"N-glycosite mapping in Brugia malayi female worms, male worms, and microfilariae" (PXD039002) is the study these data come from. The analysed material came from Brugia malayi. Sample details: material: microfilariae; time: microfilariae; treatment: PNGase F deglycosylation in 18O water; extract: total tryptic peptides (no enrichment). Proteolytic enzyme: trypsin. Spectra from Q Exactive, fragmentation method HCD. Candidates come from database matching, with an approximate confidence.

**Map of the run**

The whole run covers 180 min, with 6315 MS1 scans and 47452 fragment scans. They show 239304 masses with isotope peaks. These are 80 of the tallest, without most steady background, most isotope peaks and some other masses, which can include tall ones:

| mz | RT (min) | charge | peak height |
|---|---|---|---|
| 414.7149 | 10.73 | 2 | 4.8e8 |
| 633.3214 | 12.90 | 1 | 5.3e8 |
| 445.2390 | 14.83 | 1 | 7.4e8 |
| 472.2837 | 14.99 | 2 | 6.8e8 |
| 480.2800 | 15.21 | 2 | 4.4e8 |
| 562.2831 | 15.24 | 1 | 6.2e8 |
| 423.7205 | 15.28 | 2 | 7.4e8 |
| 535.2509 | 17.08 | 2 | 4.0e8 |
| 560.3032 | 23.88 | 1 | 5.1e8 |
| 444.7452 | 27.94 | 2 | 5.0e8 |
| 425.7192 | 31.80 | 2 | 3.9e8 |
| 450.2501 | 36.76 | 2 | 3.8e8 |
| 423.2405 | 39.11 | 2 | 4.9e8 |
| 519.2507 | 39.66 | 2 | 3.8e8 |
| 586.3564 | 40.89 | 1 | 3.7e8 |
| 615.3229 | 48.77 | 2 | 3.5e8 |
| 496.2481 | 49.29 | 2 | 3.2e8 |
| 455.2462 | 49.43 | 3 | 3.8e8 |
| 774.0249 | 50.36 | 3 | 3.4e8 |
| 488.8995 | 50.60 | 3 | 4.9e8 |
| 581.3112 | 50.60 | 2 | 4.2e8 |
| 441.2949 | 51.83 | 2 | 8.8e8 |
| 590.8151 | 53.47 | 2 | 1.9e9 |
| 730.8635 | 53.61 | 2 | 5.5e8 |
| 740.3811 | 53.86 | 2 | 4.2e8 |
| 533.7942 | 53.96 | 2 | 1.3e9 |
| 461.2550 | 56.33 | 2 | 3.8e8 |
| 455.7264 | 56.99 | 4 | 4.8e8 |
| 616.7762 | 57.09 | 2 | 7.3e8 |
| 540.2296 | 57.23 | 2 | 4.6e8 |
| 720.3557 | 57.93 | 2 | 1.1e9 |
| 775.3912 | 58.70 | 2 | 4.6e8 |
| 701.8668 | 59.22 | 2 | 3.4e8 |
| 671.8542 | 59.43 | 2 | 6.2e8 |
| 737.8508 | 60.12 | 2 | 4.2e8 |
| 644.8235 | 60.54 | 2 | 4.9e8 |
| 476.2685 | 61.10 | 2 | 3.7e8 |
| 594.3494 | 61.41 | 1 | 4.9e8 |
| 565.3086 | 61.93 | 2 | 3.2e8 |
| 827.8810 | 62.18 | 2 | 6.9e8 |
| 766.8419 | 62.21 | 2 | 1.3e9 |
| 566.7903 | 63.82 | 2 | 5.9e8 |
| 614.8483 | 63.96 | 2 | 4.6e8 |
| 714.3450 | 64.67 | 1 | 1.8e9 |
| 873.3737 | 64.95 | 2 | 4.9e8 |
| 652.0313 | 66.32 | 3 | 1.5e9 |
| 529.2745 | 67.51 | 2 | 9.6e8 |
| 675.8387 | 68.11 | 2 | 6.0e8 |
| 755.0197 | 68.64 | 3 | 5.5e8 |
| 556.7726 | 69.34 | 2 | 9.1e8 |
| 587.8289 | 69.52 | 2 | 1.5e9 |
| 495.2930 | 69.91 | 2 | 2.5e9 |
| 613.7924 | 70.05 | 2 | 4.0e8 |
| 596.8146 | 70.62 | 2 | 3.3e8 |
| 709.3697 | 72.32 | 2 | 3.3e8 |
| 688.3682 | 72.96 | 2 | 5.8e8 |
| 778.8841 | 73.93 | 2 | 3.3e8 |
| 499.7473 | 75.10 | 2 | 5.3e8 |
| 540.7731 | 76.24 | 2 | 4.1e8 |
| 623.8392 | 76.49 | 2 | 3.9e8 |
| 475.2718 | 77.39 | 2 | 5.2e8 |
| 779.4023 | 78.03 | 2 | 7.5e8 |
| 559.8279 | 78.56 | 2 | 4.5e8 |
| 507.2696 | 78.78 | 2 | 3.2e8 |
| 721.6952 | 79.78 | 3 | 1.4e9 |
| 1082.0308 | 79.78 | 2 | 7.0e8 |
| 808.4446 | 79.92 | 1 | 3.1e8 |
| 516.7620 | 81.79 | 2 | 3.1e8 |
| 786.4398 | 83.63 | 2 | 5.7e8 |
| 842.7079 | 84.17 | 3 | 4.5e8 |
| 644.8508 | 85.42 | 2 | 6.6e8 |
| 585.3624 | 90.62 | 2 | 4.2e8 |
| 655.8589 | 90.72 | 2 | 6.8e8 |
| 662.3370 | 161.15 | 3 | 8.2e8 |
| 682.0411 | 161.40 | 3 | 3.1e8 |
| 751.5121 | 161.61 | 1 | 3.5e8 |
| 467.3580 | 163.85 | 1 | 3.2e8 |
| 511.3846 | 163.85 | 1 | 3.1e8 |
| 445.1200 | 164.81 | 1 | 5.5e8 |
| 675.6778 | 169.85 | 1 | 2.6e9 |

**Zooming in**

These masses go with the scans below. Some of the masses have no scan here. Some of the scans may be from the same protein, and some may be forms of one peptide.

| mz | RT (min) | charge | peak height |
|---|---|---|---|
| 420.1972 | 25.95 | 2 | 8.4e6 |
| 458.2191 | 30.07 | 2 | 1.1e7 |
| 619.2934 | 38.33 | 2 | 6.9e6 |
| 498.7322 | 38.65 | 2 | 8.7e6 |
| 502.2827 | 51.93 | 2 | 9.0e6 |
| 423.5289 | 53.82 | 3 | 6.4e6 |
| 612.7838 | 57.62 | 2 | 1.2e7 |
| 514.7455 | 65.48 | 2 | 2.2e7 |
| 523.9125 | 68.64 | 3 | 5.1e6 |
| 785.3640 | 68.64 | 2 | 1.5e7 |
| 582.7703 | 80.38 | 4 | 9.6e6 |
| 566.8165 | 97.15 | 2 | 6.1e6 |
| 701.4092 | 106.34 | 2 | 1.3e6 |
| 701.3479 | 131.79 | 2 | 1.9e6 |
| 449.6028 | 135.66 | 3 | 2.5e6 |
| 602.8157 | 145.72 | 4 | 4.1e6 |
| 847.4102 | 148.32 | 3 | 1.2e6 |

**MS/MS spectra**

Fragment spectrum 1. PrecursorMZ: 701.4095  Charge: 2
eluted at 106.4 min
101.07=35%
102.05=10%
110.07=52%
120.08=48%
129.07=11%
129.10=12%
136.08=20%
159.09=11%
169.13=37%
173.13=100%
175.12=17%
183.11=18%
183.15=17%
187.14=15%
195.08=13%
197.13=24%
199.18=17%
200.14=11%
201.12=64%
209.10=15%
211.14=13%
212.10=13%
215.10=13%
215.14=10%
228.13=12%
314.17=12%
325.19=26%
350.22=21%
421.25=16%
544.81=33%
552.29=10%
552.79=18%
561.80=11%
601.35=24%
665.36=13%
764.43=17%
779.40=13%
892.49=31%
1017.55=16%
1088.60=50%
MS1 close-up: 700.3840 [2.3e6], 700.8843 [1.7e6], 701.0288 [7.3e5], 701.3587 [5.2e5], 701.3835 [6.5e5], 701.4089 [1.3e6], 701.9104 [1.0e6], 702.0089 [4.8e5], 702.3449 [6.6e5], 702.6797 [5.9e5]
Assignments:
imm Q	101.07
imm E	102.05
imm F	120.08
int(PV-CO)	169.13
a2	173.13
y1	175.12
b2-H2O	183.11
int(LP-CO)	183.15
int(PV)	197.13
int(VQ-CO)	200.14
b2	201.12
int(LP)	211.14
int(VQ)	228.13
int(PVQ)	325.19
y9^2	544.81
y10^2	601.35
y5	665.36
y6	764.43
y7	892.49
y9	1088.60
Match: TVLPVQVETFIR
Certainty: 0.99

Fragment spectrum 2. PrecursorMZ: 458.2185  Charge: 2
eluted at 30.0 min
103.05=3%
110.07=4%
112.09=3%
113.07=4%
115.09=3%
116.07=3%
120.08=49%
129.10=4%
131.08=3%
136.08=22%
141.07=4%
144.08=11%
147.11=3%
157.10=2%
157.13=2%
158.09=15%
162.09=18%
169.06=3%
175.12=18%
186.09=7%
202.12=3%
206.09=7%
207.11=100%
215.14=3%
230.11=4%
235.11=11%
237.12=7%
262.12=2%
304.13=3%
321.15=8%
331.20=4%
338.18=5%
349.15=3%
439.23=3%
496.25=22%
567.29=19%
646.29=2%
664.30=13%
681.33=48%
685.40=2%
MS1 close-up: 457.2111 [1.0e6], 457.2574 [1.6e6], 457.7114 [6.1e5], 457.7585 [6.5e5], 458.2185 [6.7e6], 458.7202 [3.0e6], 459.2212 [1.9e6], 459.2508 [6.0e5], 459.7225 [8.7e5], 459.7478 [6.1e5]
Assignments:
imm R-NH3	112.09
imm F	120.08
imm Y	136.08
y1-NH3	158.09
y1	175.12
int(NA)	186.09
a2	207.11
int(AGT)	230.11
b2	235.11
int(FN)	262.12
a3	321.15
y2	338.18
b3	349.15
y3	439.23
y4	496.25
y5	567.29
y6-NH3	664.30
y6	681.33
Match: SFNAGTYR
Certainty: 0.99

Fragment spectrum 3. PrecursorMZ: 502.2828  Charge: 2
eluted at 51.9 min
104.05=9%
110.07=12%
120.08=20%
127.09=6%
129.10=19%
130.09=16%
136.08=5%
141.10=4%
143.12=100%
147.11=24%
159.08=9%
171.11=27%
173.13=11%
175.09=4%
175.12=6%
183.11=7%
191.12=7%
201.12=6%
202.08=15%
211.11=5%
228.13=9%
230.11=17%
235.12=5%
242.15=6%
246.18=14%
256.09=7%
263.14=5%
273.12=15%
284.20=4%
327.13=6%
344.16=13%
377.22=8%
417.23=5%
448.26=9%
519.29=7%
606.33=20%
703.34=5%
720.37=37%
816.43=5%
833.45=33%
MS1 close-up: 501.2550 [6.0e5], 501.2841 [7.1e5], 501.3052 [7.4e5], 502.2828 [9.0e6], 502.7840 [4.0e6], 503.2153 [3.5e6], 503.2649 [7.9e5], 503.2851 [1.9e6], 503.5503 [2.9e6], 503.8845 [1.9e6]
Assignments:
imm M	104.05
y1-H2O	129.10
y1-NH3	130.09
a2	143.12
y1	147.11
int(SA)	159.08
b2	171.11
int(NS)	202.08
int(LN)	228.13
int(SAA)	230.11
y2	246.18
int(NSA)	273.12
b3	284.20
int(NSAA)	344.16
y3	377.22
y8^2	417.23
y4	448.26
y5	519.29
y6	606.33
y7-NH3	703.34
y7	720.37
y8-NH3	816.43
y8	833.45
Match: GILNSAAMVK
Certainty: 0.99

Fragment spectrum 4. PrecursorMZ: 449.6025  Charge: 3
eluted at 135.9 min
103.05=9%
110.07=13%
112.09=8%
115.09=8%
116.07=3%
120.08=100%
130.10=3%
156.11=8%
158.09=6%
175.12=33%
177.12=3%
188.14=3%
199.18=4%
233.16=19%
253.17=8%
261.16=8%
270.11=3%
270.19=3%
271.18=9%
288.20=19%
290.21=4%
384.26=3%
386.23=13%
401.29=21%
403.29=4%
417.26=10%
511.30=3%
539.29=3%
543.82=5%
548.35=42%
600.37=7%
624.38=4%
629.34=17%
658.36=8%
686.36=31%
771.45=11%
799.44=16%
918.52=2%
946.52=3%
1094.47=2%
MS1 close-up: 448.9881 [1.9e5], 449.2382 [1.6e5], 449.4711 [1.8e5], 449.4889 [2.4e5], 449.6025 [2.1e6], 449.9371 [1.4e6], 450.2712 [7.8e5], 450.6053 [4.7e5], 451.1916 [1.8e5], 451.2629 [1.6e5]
Assignments:
imm R-NH3	112.09
imm F	120.08
y1-NH3	158.09
y1	175.12
a2	233.16
b2	261.16
int(PDG)	270.11
y2-H2O	270.19
y2-NH3	271.18
y2	288.20
y3-NH3	384.26
y3	401.29
b3	417.26
y9^2	543.82
y4	548.35
y10^2	600.37
b5	629.34
a6	658.36
b6	686.36
a7	771.45
b7	799.44
a8	918.52
b8	946.52
Match: FLRPDGIFILR
Certainty: 0.99

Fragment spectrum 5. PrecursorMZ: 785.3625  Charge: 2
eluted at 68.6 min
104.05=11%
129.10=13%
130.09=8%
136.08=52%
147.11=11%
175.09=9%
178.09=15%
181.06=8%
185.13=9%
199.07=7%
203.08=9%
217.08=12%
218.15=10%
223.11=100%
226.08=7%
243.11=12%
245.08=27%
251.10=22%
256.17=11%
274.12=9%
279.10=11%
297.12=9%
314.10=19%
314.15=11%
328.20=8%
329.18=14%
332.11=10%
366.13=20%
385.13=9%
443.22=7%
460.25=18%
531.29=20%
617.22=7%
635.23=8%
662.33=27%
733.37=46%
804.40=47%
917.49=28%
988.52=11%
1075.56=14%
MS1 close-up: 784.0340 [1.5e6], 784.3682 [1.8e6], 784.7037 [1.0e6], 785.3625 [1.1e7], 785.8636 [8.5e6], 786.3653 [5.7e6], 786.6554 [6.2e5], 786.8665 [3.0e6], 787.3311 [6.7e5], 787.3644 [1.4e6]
Assignments:
imm M	104.05
y1-H2O	129.10
y1-NH3	130.09
imm Y	136.08
y1	147.11
int(AM-CO)	175.09
int(AL)	185.13
int(ES-H2O)	199.07
int(AM)	203.08
int(ES)	217.08
y2	218.15
a2	223.11
int(NQ)	243.11
int(DE)	245.08
b2	251.10
int(ALA)	256.17
int(AAM)	274.12
int(YD)	279.10
int(DES-H2O)	314.10
int(ANQ)	314.15
y3-H2O	328.20
y3-NH3	329.18
int(DES)	332.11
b3	366.13
y4-NH3	443.22
y4	460.25
y5	531.29
b6-H2O	635.23
y6	662.33
y7	733.37
y8	804.40
y9	917.49
y10	988.52
y11	1075.56
Match: SYDESALAAMANQAK
Certainty: 0.99

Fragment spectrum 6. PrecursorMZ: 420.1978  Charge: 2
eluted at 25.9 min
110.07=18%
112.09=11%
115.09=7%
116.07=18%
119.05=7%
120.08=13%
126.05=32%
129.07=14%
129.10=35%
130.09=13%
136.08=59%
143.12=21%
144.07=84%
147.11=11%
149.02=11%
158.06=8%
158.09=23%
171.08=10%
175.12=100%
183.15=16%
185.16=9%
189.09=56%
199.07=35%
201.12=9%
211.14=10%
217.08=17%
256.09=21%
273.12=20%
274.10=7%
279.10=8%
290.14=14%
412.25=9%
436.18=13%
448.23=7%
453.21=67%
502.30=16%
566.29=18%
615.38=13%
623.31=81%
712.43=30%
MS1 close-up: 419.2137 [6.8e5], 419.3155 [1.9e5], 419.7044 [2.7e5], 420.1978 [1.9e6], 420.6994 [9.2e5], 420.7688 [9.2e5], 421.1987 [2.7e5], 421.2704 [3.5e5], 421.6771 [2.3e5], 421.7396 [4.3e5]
Assignments:
imm R-NH3	112.09
imm Y	136.08
y1-NH3	158.09
y1	175.12
a2	189.09
b2-H2O	199.07
b2	217.08
b3-H2O	256.09
y2-NH3	273.12
b3	274.10
int(YD)	279.10
y2	290.14
y3-NH3	436.18
y3	453.21
y4	566.29
y5	623.31
Match: DTGIYDR
Certainty: 0.98

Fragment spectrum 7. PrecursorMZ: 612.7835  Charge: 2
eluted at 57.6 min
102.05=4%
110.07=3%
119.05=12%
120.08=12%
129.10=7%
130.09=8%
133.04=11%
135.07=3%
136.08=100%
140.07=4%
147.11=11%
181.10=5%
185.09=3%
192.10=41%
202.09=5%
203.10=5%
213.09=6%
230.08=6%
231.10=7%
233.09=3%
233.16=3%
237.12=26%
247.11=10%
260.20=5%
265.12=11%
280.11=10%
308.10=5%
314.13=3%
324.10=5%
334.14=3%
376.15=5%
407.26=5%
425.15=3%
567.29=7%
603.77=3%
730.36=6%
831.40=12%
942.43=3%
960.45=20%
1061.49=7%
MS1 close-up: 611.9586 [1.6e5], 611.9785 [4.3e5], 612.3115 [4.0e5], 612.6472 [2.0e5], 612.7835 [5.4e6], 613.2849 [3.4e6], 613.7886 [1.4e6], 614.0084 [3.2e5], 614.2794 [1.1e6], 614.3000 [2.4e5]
Assignments:
imm E	102.05
imm F	120.08
y1-H2O	129.10
y1-NH3	130.09
imm C(cam)	133.04
imm Y	136.08
y1	147.11
int(TE-CO)	203.10
int(TE-H2O)	213.09
int(TE)	231.10
a2	237.12
b2-H2O	247.11
y2	260.20
b2	265.12
int(C[+57.0215]F-CO)	280.11
int(C[+57.0215]F)	308.10
int(YC[+57.0215])	324.10
b3-H2O	376.15
y3	407.26
int(TYC[+57.0215])	425.15
y4	567.29
precursor-H2O^2	603.77
y5	730.36
y6	831.40
y7-H2O	942.43
y7	960.45
y8	1061.49
Match: YTETYC[+57.0215]FIK
Certainty: 0.99

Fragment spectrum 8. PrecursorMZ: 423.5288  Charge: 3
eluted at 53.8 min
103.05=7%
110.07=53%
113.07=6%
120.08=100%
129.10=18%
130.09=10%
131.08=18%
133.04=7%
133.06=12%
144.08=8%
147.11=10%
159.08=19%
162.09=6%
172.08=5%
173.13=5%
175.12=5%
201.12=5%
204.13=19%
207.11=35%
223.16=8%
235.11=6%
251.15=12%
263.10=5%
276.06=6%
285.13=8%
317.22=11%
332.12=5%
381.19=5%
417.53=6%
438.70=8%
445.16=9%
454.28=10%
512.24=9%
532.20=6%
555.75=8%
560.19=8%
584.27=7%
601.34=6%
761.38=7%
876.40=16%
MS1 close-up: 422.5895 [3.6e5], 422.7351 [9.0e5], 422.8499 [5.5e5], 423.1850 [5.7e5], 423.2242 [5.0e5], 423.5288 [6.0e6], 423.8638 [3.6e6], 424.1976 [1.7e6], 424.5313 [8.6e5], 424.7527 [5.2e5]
Assignments:
imm H	110.07
imm F	120.08
y1-H2O	129.10
y1-NH3	130.09
a2	131.08
imm C(cam)	133.04
y1	147.11
b2	159.08
y2	204.13
int(SF-CO)	207.11
int(HL-CO)	223.16
int(SF)	235.11
int(HL)	251.15
int(FD)	263.10
int(DC[+57.0215])	276.06
int(FH)	285.13
y3	317.22
y6^2	381.19
precursor-H2O^3	417.53
y7^2	438.70
int(C[+57.0215]FH)	445.16
y4	454.28
y8^2	512.24
y9^2	555.75
int(DC[+57.0215]FH)	560.19
y10^2	584.27
y5	601.34
y6	761.38
y7	876.40
Match: TGSFDC[+57.0215]FHLGK
Certainty: 0.99

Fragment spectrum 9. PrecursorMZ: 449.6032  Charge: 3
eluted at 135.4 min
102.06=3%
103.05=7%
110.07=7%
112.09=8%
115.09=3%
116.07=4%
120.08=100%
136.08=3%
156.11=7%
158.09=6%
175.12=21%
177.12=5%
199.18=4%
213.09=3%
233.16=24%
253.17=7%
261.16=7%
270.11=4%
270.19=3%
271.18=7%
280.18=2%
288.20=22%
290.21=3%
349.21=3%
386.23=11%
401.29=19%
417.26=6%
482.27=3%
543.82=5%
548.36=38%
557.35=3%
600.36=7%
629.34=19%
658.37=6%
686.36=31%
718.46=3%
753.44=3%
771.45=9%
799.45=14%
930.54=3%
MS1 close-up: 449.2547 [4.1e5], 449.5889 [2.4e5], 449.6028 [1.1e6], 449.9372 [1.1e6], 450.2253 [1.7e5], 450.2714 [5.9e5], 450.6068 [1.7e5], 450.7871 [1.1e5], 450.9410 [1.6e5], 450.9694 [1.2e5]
Same precursor as scan 4. The peaks in common include that scan's b6, b7, y1, y2, y3, y4, y9^2 and y10^2.
Assignments:
imm R-NH3	112.09
imm F	120.08
y1-NH3	158.09
y1	175.12
int(PD)	213.09
a2	233.16
b2	261.16
int(PDG)	270.11
y2-H2O	270.19
y2-NH3	271.18
y2	288.20
y3	401.29
b3	417.26
y9^2	543.82
y4	548.36
y10^2	600.36
b5	629.34
a6	658.37
b6	686.36
y6	718.46
a7	771.45
b7	799.45
y8	930.54
Match: FLRPDGIFILR
Certainty: 0.99

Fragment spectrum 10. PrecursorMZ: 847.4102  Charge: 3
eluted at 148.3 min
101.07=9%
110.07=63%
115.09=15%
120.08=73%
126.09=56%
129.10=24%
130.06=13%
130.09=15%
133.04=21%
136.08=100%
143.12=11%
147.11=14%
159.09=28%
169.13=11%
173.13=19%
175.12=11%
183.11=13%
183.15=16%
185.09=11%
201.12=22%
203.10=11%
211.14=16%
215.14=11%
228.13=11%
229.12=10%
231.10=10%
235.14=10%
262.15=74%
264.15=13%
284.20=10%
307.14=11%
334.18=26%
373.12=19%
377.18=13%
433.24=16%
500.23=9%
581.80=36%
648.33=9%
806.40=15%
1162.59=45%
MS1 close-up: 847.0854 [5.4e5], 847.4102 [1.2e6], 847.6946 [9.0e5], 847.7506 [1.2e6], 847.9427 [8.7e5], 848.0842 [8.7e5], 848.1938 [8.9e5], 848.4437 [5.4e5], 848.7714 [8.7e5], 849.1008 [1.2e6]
Assignments:
imm F	120.08
y1-H2O	129.10
y1-NH3	130.09
imm C(cam)	133.04
imm Y	136.08
a2	143.12
y1	147.11
imm W	159.09
int(VGA)	228.13
b3	334.18
int(PC[+57.0215]D)	373.12
b4	433.24
y10^2	581.80
y10	1162.59
Match: GLYVVGAC[+57.0215]GWDSIPC[+57.0215]DLGVNFLK
Certainty: 0.60
Next best: none of these (confidence 0.40)

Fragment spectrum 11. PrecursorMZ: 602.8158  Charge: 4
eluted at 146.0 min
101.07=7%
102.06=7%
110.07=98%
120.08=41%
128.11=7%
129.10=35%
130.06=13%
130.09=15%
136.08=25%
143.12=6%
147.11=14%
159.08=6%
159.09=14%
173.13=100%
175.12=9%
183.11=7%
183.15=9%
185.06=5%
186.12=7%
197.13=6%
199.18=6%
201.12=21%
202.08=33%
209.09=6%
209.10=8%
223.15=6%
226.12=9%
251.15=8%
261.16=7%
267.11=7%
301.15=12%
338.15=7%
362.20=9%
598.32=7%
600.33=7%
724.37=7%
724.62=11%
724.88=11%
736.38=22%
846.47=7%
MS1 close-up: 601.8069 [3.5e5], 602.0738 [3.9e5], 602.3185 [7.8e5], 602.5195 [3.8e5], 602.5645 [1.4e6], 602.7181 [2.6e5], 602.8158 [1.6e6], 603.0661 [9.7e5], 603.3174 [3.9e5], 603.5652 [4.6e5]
Assignments: nothing assigned
Match: no peptide assigned

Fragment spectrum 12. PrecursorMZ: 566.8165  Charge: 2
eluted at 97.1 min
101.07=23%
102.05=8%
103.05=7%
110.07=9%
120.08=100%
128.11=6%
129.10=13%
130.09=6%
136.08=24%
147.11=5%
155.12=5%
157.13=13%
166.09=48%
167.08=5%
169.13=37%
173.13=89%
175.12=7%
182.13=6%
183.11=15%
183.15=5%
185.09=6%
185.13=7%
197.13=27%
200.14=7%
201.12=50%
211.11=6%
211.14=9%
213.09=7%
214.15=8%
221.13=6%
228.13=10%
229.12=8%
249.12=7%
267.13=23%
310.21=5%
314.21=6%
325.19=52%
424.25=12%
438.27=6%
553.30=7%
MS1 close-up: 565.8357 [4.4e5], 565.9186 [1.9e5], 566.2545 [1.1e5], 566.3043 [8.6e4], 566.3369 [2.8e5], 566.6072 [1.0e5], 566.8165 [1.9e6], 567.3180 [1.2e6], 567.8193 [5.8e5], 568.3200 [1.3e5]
Assignments:
imm Q	101.07
imm E	102.05
imm F	120.08
y1	166.09
int(PV-CO)	169.13
a2	173.13
b2-H2O	183.11
int(LP-CO)	183.15
int(PV)	197.13
int(VQ-CO)	200.14
b2	201.12
int(VE-H2O)	211.11
int(LP)	211.14
int(VQ)	228.13
int(VE)	229.12
y2-H2O	249.12
y2	267.13
int(VLP)	310.21
b3	314.21
int(PVQ)	325.19
int(PVQV)	424.25
int(LPVQ)	438.27
int(PVQVE)	553.30
Match: TVLPVQVETF
Certainty: 0.55
Next best: none of these (confidence 0.45)

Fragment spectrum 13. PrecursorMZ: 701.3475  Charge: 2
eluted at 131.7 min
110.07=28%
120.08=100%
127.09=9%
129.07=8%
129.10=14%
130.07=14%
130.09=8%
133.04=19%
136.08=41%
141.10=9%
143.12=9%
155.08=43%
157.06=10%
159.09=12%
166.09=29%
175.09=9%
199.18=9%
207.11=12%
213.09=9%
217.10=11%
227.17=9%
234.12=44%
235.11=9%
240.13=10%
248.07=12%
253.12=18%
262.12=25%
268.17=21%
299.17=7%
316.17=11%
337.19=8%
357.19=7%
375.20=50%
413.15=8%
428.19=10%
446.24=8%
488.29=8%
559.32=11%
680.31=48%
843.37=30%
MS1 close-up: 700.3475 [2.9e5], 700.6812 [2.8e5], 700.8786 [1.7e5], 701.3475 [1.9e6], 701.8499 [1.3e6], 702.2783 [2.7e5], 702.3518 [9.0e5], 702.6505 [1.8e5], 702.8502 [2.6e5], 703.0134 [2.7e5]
Assignments:
imm F	120.08
int(PG-CO)	127.09
imm C(cam)	133.04
imm Y	136.08
int(PG)	155.08
y1	166.09
int(LL-CO)	199.18
int(LL)	227.17
a2	234.12
y2-H2O	235.11
int(C[+57.0215]S)	248.07
y2	253.12
b2	262.12
int(PGL)	268.17
b3-H2O	357.19
b3	375.20
y3	413.15
int(PGLC[+57.0215])	428.19
b4	488.29
b5	559.32
y6	680.31
y7	843.37
Match: NFLLAYPGLC[+57.0215]SF
Certainty: 0.99

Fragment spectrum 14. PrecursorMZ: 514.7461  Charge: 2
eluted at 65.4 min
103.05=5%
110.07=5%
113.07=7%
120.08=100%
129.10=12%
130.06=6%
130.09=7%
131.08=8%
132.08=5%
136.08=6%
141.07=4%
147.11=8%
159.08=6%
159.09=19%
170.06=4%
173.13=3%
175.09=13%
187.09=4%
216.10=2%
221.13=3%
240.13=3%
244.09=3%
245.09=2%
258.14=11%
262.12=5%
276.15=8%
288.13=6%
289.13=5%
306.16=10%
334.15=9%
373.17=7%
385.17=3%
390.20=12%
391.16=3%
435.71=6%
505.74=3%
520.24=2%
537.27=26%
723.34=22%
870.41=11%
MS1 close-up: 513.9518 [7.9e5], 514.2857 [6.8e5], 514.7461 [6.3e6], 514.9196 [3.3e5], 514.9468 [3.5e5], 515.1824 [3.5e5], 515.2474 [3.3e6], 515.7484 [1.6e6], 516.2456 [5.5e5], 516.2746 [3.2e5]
Assignments:
imm F	120.08
y1-H2O	129.10
y1-NH3	130.09
a2	131.08
b2-H2O	141.07
y1	147.11
b2	159.08
imm W	159.09
int(NE-CO)	216.10
int(NE)	244.09
y2-H2O	258.14
int(FN)	262.12
y2	276.15
b3-H2O	288.13
int(FW-CO)	306.16
int(FW)	334.15
y3-NH3	373.17
y3	390.20
int(FNE)	391.16
y6^2	435.71
precursor-H2O^2	505.74
y4-NH3	520.24
y4	537.27
y5	723.34
y6	870.41
Match: GTFWFNEK
Certainty: 0.99

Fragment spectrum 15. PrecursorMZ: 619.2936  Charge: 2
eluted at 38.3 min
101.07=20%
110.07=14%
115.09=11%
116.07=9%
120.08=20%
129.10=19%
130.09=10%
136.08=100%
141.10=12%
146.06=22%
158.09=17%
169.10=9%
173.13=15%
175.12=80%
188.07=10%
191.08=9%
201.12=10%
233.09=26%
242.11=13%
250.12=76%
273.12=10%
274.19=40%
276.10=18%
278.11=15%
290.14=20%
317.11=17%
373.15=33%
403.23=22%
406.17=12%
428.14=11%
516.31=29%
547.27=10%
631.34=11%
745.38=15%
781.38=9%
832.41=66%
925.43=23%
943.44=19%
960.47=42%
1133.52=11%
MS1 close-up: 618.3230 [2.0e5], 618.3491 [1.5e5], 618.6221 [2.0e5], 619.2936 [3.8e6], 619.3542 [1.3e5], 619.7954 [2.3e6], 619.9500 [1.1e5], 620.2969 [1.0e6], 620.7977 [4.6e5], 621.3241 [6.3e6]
Assignments:
imm Q	101.07
imm Y	136.08
y1-NH3	158.09
y1	175.12
a2	250.12
y2-NH3	273.12
b2	278.11
y2	290.14
int(SND)	317.11
y3	403.23
b3	406.17
y4	516.31
y5	631.34
y6	745.38
y7	832.41
y8-NH3	943.44
y8	960.47
Match: NYQSNDIIDR
Certainty: 0.99

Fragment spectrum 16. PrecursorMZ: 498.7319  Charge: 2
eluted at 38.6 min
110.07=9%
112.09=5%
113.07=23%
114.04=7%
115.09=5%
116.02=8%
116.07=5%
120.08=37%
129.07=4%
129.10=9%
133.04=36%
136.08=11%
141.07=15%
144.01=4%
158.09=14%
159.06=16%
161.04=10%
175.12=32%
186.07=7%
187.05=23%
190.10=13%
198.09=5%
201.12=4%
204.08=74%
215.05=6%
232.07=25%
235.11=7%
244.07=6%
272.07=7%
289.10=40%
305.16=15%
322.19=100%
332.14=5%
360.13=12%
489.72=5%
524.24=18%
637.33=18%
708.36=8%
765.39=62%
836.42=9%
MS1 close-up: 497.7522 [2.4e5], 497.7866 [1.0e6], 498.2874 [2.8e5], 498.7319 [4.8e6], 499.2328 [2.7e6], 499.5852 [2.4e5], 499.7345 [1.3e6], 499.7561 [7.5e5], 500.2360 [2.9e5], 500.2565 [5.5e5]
Assignments:
imm R-NH3	112.09
imm F	120.08
int(AG)	129.07
a1	133.04
y1-NH3	158.09
y1	175.12
int(IS)	201.12
a2	204.08
b2	232.07
b3	289.10
y2-NH3	305.16
y2	322.19
a4	332.14
b4	360.13
precursor-H2O^2	489.72
y4	524.24
y5	637.33
y6	708.36
y7	765.39
y8	836.42
Match: C[+57.0215]AGAISDFR
Certainty: 0.99

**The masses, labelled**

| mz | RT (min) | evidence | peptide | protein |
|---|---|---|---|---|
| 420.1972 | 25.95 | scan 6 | DTGIYDR | Sacchrp_dh_NADP domain-containing protein (A0A5S6PE85) |
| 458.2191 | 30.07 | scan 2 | SFNAGTYR | Sacchrp_dh_NADP domain-containing protein (A0A5S6PE85) |
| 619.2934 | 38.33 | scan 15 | NYQSNDIIDR | Bma-inx-5 |
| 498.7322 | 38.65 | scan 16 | C[+57.0215]AGAISDFR | Bma-inx-5 |
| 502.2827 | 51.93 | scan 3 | GILNSAAMVK | Bma-inx-5 |
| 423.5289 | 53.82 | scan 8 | TGSFDC[+57.0215]FHLGK | Bma-inx-5 |
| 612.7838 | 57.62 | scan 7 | YTETYC[+57.0215]FIK | Bma-inx-5 |
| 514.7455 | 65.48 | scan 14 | GTFWFNEK | Sacchrp_dh_NADP domain-containing protein (A0A5S6PE85) |
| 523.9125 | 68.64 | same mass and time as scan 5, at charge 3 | SYDESALAAMANQAK | Sacchrp_dh_NADP domain-containing protein (A0A5S6PE85) |
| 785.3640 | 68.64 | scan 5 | SYDESALAAMANQAK | Sacchrp_dh_NADP domain-containing protein (A0A5S6PE85) |
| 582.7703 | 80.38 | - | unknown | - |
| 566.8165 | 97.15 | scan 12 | TVLPVQVETF (uncertain) | Sacchrp_dh_NADP domain-containing protein (A0A5S6PE85), if the peptide is right |
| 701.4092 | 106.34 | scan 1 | TVLPVQVETFIR | Sacchrp_dh_NADP domain-containing protein (A0A5S6PE85) |
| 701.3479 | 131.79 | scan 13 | NFLLAYPGLC[+57.0215]SF | Sacchrp_dh_NADP domain-containing protein (A0A5S6PE85) |
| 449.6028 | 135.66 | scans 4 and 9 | FLRPDGIFILR | Bma-inx-5 |
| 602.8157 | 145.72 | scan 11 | unknown | - |
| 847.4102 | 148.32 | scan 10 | GLYVVGAC[+57.0215]GWDSIPC[+57.0215]DLGVNFLK (uncertain) | Sacchrp_dh_NADP domain-containing protein (A0A5S6PE85), if the peptide is right |

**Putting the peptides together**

- Scans 1, 2, 5, 6, 13 and 14: 6 peptides of Sacchrp_dh_NADP domain-containing protein (A0A5S6PE85). These scans cover residues 69-83, 181-188, 225-232, 260-271, 299-310 and 400-406 of its 421 residues. Scans 10 and 12 may belong here too.
- Scans 3, 4, 7, 8, 9, 15 and 16: 6 peptides of Innexin (Bma-inx-5, A0A0J9XST8). These scans cover residues 15-24, 66-74, 134-143, 174-184, 319-327 and 342-352 of its 407 residues.